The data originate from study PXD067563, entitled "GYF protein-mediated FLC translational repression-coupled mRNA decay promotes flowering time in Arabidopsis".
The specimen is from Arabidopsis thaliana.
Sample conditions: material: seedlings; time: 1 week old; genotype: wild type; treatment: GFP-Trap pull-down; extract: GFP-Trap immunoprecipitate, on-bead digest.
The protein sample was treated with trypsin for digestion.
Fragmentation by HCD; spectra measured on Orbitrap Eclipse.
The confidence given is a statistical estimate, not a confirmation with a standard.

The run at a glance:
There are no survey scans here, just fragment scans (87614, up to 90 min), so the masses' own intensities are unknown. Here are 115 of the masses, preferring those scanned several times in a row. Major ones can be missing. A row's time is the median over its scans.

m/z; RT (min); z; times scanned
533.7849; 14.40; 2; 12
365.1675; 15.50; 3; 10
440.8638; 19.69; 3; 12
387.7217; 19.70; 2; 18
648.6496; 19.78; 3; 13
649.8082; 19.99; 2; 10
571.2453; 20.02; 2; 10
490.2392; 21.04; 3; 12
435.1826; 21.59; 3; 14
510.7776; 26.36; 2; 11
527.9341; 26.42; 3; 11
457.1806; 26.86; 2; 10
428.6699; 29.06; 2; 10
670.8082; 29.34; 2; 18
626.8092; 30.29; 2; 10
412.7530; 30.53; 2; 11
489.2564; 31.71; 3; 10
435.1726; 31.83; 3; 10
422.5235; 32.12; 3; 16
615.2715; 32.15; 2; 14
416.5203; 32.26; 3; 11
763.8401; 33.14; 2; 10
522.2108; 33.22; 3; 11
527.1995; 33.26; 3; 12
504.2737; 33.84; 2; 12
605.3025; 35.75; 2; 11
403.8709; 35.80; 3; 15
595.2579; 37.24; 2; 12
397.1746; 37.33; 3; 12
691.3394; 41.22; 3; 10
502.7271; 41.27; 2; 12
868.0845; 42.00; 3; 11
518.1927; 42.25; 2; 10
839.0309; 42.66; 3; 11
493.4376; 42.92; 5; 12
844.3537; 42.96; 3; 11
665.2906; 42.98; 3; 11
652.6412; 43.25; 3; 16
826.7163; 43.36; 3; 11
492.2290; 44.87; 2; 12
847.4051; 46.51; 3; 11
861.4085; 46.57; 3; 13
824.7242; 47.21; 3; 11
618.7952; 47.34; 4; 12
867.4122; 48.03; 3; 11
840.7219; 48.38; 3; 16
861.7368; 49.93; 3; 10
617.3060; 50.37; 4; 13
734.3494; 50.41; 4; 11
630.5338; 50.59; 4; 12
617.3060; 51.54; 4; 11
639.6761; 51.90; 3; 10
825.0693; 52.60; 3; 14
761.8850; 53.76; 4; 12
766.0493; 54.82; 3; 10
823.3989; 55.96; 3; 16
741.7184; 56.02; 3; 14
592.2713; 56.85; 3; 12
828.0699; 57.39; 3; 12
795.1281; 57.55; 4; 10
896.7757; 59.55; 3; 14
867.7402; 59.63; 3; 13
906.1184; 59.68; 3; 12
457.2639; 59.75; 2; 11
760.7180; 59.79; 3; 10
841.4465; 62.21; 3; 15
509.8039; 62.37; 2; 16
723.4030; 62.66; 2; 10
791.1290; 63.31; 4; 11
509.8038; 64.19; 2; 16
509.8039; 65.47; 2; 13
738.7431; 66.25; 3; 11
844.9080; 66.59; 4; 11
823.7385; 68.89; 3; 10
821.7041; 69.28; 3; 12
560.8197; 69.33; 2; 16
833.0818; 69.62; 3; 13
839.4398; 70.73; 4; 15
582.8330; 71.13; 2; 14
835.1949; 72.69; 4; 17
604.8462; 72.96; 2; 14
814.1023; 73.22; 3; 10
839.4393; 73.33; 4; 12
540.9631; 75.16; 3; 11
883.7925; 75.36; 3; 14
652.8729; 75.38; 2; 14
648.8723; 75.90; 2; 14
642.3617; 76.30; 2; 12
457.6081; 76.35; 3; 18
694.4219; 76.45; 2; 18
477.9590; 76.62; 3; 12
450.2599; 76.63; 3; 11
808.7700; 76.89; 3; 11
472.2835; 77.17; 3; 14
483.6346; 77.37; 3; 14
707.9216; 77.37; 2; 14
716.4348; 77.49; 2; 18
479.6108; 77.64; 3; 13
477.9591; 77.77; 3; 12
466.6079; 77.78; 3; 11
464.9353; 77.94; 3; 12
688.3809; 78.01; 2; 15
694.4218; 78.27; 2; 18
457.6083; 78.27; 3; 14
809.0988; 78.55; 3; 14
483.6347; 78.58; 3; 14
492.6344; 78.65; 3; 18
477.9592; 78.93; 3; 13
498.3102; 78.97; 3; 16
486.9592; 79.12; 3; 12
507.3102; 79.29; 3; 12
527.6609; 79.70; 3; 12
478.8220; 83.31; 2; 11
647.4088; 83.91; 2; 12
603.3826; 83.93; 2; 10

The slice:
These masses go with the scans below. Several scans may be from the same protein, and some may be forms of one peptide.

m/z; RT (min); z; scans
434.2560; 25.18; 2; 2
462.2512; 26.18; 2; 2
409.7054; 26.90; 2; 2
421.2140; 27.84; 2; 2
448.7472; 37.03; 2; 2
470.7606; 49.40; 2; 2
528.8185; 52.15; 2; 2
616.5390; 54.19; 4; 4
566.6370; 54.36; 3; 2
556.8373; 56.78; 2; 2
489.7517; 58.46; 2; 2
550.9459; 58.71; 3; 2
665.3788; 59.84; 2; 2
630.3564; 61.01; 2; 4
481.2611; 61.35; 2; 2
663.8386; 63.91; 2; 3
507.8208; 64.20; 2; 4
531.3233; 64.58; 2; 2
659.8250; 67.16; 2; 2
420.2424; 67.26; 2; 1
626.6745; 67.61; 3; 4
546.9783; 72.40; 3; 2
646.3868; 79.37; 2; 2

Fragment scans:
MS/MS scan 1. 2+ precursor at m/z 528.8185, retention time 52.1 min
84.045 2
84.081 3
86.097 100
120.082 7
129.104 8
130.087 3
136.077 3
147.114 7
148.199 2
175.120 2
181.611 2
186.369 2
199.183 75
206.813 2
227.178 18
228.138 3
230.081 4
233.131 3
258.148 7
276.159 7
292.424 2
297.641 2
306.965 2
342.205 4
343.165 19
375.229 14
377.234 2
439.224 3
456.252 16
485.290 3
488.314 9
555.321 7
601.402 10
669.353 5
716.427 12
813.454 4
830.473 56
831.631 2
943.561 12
Putative peptide: LLNDLLVEK (near certain)
Matched peaks: [(84.045, "imm E-H2O"), (84.081, "imm K-NH3"), (86.097, "imm L/I"), (129.104, "y1-H2O"), (130.087, "y1-NH3"), (147.114, "y1"), (199.183, "a2"), (227.178, "b2"), (228.138, "int. LN"), (230.081, "int. ND"), (258.148, "y2-H2O"), (276.159, "y2"), (342.205, "int. DLL"), (343.165, "int. LND"), (375.229, "y3"), (439.224, "b4-NH3"), (456.252, "b4"), (488.314, "y4"), (601.402, "y5"), (716.427, "y6"), (813.454, "y7-NH3"), (830.473, "y7"), (943.561, "y8")]

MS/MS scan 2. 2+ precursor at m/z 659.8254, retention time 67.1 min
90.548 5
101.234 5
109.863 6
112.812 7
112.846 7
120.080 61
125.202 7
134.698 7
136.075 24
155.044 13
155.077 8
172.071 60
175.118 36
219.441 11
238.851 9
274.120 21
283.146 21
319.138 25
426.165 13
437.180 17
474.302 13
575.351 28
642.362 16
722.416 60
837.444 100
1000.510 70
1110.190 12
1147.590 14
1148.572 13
Putative peptide: GNFYDFTSLVR (near certain)
Matched peaks: [(120.080, "imm F"), (136.075, "imm Y"), (155.044, "b2-NH3"), (172.071, "b2"), (175.118, "y1"), (319.138, "b3"), (426.165, "int. FYD"), (474.302, "y4"), (575.351, "y5"), (722.416, "y6"), (837.444, "y7"), (1000.510, "y8")]

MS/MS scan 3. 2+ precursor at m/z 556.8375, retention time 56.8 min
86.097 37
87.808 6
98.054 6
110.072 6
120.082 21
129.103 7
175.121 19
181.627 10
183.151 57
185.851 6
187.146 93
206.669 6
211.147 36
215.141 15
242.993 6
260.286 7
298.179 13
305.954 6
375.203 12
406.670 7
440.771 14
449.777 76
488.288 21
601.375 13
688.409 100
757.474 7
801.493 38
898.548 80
Putative peptide: TIPLSIIAER (near certain)
Matched peaks: [(86.097, "imm L/I"), (175.121, "y1"), (183.151, "int. IP-CO"), (187.146, "a2"), (211.147, "int. IP"), (215.141, "b2"), (298.179, "int. PLS"), (375.203, "y3"), (440.771, "y8-H2O++"), (449.777, "y8++"), (488.288, "y4"), (601.375, "y5"), (688.409, "y6"), (801.493, "y7"), (898.548, "y8")]

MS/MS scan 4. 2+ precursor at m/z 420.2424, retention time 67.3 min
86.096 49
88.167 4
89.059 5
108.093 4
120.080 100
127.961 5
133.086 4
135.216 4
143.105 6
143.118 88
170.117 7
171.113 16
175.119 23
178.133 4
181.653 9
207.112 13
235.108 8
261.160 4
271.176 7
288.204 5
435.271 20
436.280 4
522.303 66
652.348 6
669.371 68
Putative peptide: GLFSFLR (near certain)
Matched peaks: [(86.096, "imm L/I"), (120.080, "imm F"), (143.118, "a2"), (171.113, "b2"), (175.119, "y1"), (207.112, "int. FS-CO"), (235.108, "int. FS"), (261.160, "int. LF"), (271.176, "y2-NH3"), (288.204, "y2"), (435.271, "y3"), (522.303, "y4"), (652.348, "y5-NH3"), (669.371, "y5")]

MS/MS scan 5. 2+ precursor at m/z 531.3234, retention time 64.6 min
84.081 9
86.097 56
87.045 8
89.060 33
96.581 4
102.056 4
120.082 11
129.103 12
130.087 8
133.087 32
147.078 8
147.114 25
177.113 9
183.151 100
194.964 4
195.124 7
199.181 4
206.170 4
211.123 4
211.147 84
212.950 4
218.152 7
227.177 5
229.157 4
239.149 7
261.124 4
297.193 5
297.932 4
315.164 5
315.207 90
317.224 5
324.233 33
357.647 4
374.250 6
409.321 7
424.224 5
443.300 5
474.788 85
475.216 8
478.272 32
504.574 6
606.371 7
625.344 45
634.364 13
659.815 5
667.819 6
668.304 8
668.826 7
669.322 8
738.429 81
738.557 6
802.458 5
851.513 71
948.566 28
Putative peptide: LPLLFYPAK (near certain)
Matched peaks: [(84.081, "imm K-NH3"), (86.097, "imm L/I"), (120.082, "imm F"), (129.103, "y1-H2O"), (130.087, "y1-NH3"), (147.114, "y1"), (183.151, "a2"), (199.181, "int. LL-CO"), (211.147, "b2"), (218.152, "y2"), (227.177, "int. LL"), (261.124, "int. YP"), (315.207, "y3"), (324.233, "b3"), (374.250, "int. LLF"), (474.788, "y8++"), (478.272, "y4"), (625.344, "y5"), (634.364, "int. PLLFY"), (738.429, "y6"), (851.513, "y7"), (948.566, "y8")]

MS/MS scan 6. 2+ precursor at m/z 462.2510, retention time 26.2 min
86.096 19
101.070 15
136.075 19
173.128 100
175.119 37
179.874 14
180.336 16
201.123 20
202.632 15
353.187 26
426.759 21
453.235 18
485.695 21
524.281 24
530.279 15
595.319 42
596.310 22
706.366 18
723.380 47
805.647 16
Putative peptide: SIQAYVSR (near certain)
Matched peaks: [(86.096, "imm L/I"), (101.070, "imm Q"), (136.075, "imm Y"), (173.128, "a2"), (175.119, "y1"), (201.123, "b2"), (353.187, "y6-H2O++"), (524.281, "y4"), (595.319, "y5"), (723.380, "y6")]

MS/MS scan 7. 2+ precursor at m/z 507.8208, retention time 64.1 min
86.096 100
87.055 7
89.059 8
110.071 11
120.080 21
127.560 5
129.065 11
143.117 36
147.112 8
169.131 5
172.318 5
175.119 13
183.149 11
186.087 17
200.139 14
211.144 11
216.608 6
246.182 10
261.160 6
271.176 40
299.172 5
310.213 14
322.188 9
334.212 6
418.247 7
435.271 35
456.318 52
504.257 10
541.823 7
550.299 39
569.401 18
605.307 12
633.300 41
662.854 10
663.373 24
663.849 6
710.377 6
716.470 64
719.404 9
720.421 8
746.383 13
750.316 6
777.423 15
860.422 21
Putative peptide: AGGIFLPLVK (near certain)
Matched peaks: [(86.096, "imm L/I"), (120.080, "imm F"), (129.065, "b2"), (147.112, "y1"), (183.149, "int. LP-CO"), (186.087, "b3"), (211.144, "int. LP"), (246.182, "y2"), (261.160, "int. IF"), (271.176, "a4"), (299.172, "b4"), (310.213, "int. PLV"), (435.271, "y8-NH3++"), (456.318, "y4"), (569.401, "y5"), (716.470, "y6")]
Likely co-fragmented peptide: ARFEELNIDLFR/3 at m/z 508.27, with y1 175.119, y2 322.188, b4 504.257, y4 550.299, b5 633.300, b6 746.383, y6 777.423, b7 860.422

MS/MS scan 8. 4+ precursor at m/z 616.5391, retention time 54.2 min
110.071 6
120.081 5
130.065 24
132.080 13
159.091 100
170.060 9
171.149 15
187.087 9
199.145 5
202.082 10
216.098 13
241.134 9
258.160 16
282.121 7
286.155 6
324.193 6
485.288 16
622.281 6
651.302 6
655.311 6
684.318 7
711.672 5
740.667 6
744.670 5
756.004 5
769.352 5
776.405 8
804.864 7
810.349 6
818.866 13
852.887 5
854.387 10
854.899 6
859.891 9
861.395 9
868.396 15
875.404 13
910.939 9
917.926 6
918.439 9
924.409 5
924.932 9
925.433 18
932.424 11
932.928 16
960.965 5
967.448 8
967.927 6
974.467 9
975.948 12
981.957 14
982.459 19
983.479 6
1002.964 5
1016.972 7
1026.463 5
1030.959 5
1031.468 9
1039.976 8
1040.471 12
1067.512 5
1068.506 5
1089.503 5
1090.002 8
Putative peptide: unknown

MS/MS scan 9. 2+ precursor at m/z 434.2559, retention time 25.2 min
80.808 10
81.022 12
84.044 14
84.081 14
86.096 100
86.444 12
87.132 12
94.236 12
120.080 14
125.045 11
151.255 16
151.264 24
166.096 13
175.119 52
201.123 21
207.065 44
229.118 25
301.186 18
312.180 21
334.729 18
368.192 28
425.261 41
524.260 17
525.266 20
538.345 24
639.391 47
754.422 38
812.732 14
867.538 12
Putative peptide: LDTLLHR (near certain)
Matched peaks: [(86.096, "imm L/I"), (175.119, "y1"), (201.123, "a2"), (229.118, "b2"), (312.180, "y2"), (425.261, "y3"), (538.345, "y4"), (639.391, "y5"), (754.422, "y6")]

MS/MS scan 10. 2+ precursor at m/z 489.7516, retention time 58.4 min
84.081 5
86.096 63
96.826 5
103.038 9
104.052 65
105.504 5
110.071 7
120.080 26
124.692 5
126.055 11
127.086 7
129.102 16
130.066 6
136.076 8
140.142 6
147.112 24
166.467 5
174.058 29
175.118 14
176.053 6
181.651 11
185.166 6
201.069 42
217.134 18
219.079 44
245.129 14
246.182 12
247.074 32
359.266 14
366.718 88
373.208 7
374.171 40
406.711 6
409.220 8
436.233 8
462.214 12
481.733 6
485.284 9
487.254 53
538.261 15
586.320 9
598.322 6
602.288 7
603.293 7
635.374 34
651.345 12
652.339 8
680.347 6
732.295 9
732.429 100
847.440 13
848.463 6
Putative peptide: MDPFELVK (near certain)
Matched peaks: [(84.081, "imm K-NH3"), (86.096, "imm L/I"), (104.052, "imm M"), (120.080, "imm F"), (129.102, "y1-H2O"), (147.112, "y1"), (217.134, "int. PF-CO"), (219.079, "a2"), (245.129, "int. PF"), (246.182, "y2"), (247.074, "b2"), (359.266, "y3"), (366.718, "y6++"), (374.171, "int. PFE"), (487.254, "int. PFEL"), (586.320, "int. PFELV"), (635.374, "y5"), (732.429, "y6")]

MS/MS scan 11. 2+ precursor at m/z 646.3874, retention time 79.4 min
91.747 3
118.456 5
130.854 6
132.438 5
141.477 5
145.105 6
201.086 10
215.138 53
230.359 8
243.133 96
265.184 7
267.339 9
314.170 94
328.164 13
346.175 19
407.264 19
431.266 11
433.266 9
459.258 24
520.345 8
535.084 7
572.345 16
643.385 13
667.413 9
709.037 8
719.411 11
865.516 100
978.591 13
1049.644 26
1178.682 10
Putative peptide: IEALPTFILFK (near certain)
Matched peaks: [(201.086, "int. EA"), (215.138, "a2"), (243.133, "b2"), (314.170, "b3"), (328.164, "int. PTF-H2O"), (346.175, "int. PTF"), (407.264, "y3"), (433.266, "y7++"), (459.258, "int. LPTF"), (520.345, "y4"), (572.345, "int. PTFIL"), (667.413, "y5"), (719.411, "int. PTFILF"), (865.516, "y7"), (978.591, "y8"), (1049.644, "y9"), (1178.682, "y10")]

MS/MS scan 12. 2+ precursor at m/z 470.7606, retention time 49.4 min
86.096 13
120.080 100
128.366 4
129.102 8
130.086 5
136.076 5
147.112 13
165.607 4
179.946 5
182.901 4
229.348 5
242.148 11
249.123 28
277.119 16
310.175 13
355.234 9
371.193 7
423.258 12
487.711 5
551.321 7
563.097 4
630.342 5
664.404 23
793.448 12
Putative peptide: FEIQLYK (very likely) or FELQLYK (long shot)
I/L variants: identical fragment masses.
Matched peaks, assuming the first: [(86.096, "imm L/I"), (120.080, "imm F"), (129.102, "y1-H2O"), (130.086, "y1-NH3"), (136.076, "imm Y"), (147.112, "y1"), (242.148, "int. IQ"), (249.123, "a2"), (277.119, "b2"), (310.175, "y2"), (355.234, "int. IQL"), (371.193, "int. EIQ"), (423.258, "y3"), (551.321, "y4"), (664.404, "y5"), (793.448, "y6")]

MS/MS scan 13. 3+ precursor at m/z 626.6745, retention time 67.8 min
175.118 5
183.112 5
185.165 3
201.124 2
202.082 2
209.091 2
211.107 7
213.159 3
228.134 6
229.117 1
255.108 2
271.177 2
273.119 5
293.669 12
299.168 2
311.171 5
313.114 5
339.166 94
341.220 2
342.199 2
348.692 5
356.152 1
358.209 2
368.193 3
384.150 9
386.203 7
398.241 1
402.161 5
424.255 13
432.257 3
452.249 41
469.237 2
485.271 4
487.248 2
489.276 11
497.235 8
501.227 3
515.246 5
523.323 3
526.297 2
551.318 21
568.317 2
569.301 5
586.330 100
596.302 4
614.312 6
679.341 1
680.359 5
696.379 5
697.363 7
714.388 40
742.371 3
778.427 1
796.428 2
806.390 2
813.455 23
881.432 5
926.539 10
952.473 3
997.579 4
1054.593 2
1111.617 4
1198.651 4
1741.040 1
Putative peptide: unassigned

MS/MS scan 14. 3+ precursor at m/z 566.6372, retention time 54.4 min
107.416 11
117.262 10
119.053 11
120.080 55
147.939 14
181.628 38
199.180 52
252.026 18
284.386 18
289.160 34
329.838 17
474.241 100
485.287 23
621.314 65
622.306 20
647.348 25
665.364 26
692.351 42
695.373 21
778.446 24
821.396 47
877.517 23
Putative peptide: ILVDHSIVEAFGQGGR (very likely)
Matched peaks: [(120.080, "imm F"), (199.180, "a2"), (289.160, "y3"), (474.241, "y5"), (621.314, "y6"), (647.348, "b6-H2O"), (665.364, "b6"), (692.351, "y7"), (778.446, "b7"), (821.396, "y8"), (877.517, "b8")]

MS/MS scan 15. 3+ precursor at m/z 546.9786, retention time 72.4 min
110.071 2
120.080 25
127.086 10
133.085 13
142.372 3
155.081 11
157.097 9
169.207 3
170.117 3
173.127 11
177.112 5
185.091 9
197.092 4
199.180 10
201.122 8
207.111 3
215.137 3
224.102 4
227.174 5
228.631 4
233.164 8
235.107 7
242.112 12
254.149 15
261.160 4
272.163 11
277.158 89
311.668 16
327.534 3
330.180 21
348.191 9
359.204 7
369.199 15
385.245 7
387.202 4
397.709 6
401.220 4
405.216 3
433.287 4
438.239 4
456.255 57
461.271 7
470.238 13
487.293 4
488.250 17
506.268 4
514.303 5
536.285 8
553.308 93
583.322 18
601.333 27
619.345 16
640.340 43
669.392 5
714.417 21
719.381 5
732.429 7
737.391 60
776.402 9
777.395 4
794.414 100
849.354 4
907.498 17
Putative peptide: ISFLGTLIGPSPPSPR (near certain)
Matched peaks: [(120.080, "imm F"), (127.086, "int. GP-CO"), (155.081, "int. GP"), (157.097, "int. PS-CO"), (173.127, "a2"), (185.091, "int. PS"), (199.180, "int. LI-CO"), (201.122, "b2"), (207.111, "int. SF-CO"), (215.137, "int. TL"), (224.102, "int. GPS-H2O"), (227.174, "int. LI"), (228.631, "y4++"), (233.164, "int. FL-CO"), (235.107, "int. SF"), (242.112, "int. GPS"), (261.160, "int. FL"), (277.158, "y5++"), (311.668, "y6-H2O++"), (330.180, "b3-H2O"), (348.191, "b3"), (359.204, "y3"), (369.199, "y7++"), (385.245, "int. LGTL"), (397.709, "y8++"), (405.216, "int. SFLG"), (456.255, "y4"), (461.271, "b4"), (536.285, "y5-NH3"), (553.308, "y5"), (601.333, "b6-H2O"), (619.345, "b6"), (640.340, "y6"), (714.417, "b7-H2O"), (719.381, "y7-H2O"), (732.429, "b7"), (737.391, "y7"), (776.402, "y8-H2O"), (777.395, "y8-NH3"), (794.414, "y8"), (907.498, "y9")]

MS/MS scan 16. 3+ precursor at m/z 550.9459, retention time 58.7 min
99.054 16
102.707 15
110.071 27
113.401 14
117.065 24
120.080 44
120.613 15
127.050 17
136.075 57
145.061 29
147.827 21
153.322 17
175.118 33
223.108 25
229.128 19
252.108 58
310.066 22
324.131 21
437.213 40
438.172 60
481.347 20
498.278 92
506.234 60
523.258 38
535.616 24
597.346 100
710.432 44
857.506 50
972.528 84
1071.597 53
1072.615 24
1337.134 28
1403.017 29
Putative peptide: GSGGASYVDFLVSVHR (near certain)
Matched peaks: [(110.071, "imm H"), (117.065, "a2"), (120.080, "imm F"), (127.050, "b2-H2O"), (136.075, "imm Y"), (145.061, "b2"), (175.118, "y1"), (498.278, "y4"), (597.346, "y5"), (710.432, "y6"), (857.506, "y7"), (972.528, "y8"), (1071.597, "y9")]

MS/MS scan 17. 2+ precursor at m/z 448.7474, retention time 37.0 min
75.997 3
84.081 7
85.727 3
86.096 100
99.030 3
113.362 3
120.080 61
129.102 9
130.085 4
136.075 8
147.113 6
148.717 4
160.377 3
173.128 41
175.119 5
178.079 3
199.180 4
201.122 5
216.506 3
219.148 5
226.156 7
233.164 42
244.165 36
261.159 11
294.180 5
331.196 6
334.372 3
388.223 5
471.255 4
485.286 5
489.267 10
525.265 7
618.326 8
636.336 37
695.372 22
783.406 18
Putative peptide: IFFTGSPK (near certain)
Matched peaks: [(84.081, "imm K-NH3"), (86.096, "imm L/I"), (120.080, "imm F"), (129.102, "y1-H2O"), (130.085, "y1-NH3"), (147.113, "y1"), (226.156, "y2-H2O"), (233.164, "a2"), (244.165, "y2"), (261.159, "b2"), (331.196, "y3"), (388.223, "y4"), (471.255, "y5-H2O"), (489.267, "y5"), (618.326, "y6-H2O"), (636.336, "y6"), (783.406, "y7")]

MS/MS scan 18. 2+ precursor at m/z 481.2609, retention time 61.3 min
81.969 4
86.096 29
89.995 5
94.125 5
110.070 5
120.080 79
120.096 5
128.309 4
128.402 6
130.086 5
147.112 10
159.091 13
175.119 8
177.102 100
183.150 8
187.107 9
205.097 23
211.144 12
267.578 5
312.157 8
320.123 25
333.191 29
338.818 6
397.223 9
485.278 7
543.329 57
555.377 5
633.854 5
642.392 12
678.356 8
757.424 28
Putative peptide: GFDVPLWK (near certain)
Matched peaks: [(86.096, "imm L/I"), (120.080, "imm F"), (130.086, "y1-NH3"), (147.112, "y1"), (159.091, "imm W"), (177.102, "a2"), (183.150, "int. PL-CO"), (205.097, "b2"), (211.144, "int. PL"), (312.157, "int. DVP"), (320.123, "b3"), (333.191, "y2"), (397.223, "int. PLW"), (543.329, "y4"), (642.392, "y5"), (757.424, "y6")]

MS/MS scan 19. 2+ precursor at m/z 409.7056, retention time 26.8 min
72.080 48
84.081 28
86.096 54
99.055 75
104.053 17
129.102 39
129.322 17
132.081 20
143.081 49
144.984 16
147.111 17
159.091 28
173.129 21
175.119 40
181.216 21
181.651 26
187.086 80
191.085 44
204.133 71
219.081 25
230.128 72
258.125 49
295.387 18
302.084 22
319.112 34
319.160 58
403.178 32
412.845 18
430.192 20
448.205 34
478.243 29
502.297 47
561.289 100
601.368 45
Putative peptide: AWLEDGK (near certain)
Matched peaks: [(84.081, "imm K-NH3"), (86.096, "imm L/I"), (129.102, "y1-H2O"), (147.111, "y1"), (159.091, "imm W"), (204.133, "y2"), (230.128, "a2"), (258.125, "b2"), (319.160, "y3"), (430.192, "y4-H2O"), (448.205, "y4"), (561.289, "y5")]

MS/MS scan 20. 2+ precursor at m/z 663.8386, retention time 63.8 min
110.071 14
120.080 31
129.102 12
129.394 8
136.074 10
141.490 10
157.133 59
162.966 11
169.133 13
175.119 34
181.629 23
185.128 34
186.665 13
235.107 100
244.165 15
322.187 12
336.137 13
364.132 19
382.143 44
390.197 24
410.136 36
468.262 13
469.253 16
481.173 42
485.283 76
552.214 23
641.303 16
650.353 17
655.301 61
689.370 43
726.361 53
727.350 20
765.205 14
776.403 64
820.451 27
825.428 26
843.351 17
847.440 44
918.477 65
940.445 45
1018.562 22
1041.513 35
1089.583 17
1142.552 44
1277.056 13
Putative peptide: ALTTDVQEFFR (near certain)
Matched peaks: [(120.080, "imm F"), (157.133, "a2"), (175.119, "y1"), (185.128, "b2"), (322.187, "y2"), (469.253, "y3"), (726.361, "y5"), (825.428, "y6"), (940.445, "y7"), (1041.513, "y8"), (1142.552, "y9")]

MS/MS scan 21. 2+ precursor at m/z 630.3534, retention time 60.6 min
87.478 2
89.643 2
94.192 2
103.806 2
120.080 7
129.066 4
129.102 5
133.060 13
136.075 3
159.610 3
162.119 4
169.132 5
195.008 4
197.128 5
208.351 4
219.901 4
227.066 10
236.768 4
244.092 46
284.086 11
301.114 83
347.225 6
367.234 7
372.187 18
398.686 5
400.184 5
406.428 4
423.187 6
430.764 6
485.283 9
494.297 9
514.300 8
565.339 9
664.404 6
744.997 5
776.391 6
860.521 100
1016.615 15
Putative peptide: DQGVPVVAFSLK (near certain)
Matched peaks: [(120.080, "imm F"), (129.102, "y1-H2O"), (169.132, "int. VP-CO"), (197.128, "int. VP"), (227.066, "b2-NH3"), (244.092, "b2"), (284.086, "b3-NH3"), (301.114, "b3"), (347.225, "y3"), (367.234, "int. PVVA"), (372.187, "a4"), (400.184, "b4"), (430.764, "y8++"), (494.297, "y4"), (514.300, "int. PVVAF"), (565.339, "y5"), (664.404, "y6"), (860.521, "y8"), (1016.615, "y10")]

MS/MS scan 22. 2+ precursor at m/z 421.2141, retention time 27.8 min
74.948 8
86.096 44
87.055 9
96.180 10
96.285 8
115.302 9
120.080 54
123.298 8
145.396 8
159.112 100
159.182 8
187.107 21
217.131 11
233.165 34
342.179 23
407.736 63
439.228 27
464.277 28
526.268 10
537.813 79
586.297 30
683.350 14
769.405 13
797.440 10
Putative peptide: GTPFTYR (likely)
Matched peaks: [(120.080, "imm F"), (342.179, "y5++"), (439.228, "y3"), (586.297, "y4"), (683.350, "y5")]

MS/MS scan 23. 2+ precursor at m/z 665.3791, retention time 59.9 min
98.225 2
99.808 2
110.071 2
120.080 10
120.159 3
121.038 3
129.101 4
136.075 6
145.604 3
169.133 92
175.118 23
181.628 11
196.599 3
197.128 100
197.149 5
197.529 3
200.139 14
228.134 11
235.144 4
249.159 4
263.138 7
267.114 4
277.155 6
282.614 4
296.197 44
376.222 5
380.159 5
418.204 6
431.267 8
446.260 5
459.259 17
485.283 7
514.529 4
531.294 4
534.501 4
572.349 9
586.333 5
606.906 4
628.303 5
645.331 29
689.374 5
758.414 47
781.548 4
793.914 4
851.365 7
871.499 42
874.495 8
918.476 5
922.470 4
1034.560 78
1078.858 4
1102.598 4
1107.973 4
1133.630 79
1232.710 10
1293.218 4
Putative peptide: PVVYLINLNER (near certain)
Matched peaks: [(136.075, "imm Y"), (169.133, "a2"), (175.118, "y1"), (197.128, "b2"), (200.139, "int. IN-CO"), (228.134, "int. IN"), (235.144, "int. VY-CO"), (249.159, "int. YL-CO"), (263.138, "int. VY"), (277.155, "int. YL"), (296.197, "b3"), (376.222, "int. VYL"), (418.204, "y3"), (431.267, "a4"), (459.259, "b4"), (531.294, "y4"), (572.349, "b5"), (628.303, "y5-NH3"), (645.331, "y5"), (758.414, "y6"), (871.499, "y7"), (1034.560, "y8"), (1133.630, "y9"), (1232.710, "y10")]

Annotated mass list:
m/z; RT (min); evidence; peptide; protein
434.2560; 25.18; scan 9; LDTLLHR; BFRUCT4
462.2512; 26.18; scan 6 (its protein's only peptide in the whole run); SIQAYVSR; LCD (rests on one peptide)
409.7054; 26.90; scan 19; AWLEDGK; YchF1
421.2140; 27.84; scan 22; GTPFTYR (uncertain); OVA3, if the peptide is right
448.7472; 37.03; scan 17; IFFTGSPK; ALDH3F1
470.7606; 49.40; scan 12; FEIQLYK; KIN10 (or a close relative)
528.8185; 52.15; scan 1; LLNDLLVEK; GAD1 (or a close relative)
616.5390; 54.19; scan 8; unassigned; -
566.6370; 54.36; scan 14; ILVDHSIVEAFGQGGR; BFRUCT4
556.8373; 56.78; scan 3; TIPLSIIAER; RPN9A
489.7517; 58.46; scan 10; MDPFELVK; DHS1
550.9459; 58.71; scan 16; GSGGASYVDFLVSVHR; SEC24B
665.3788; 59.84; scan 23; PVVYLINLNER; YchF1
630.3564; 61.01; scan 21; DQGVPVVAFSLK; GAD2
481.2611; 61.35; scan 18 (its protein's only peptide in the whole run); GFDVPLWK; At2g30170 (rests on one peptide)
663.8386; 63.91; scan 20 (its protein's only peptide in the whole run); ALTTDVQEFFR; AL4 (rests on one peptide)
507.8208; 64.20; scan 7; AGGIFLPLVK; DIT1
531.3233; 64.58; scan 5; LPLLFYPAK; ALDH3F1
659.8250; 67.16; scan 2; GNFYDFTSLVR; VPS26A (or a close relative)
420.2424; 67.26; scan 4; GLFSFLR; AHB2
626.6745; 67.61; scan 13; unassigned; -
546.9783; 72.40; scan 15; ISFLGTLIGPSPPSPR; SBT1.4
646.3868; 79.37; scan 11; IEALPTFILFK; At1g43560 (or a close relative)

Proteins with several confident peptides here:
- Scans 5 and 17: 2 peptides of Aldehyde dehydrogenase family 3 member F1 (ALDH3F1, Q70E96). These scans cover residues 93-101 and 188-195 of its 484 residues.
- Scans 9 and 14: 2 peptides of Acid beta-fructofuranosidase 4, vacuolar (BFRUCT4, Q39041). These scans cover residues 299-305 and 591-606 of its 664 residues.
- Scans 19 and 23: 2 peptides of Obg-like ATPase 1 (YchF1, Q9SA73). These scans cover residues 193-199 and 224-234 of its 394 residues.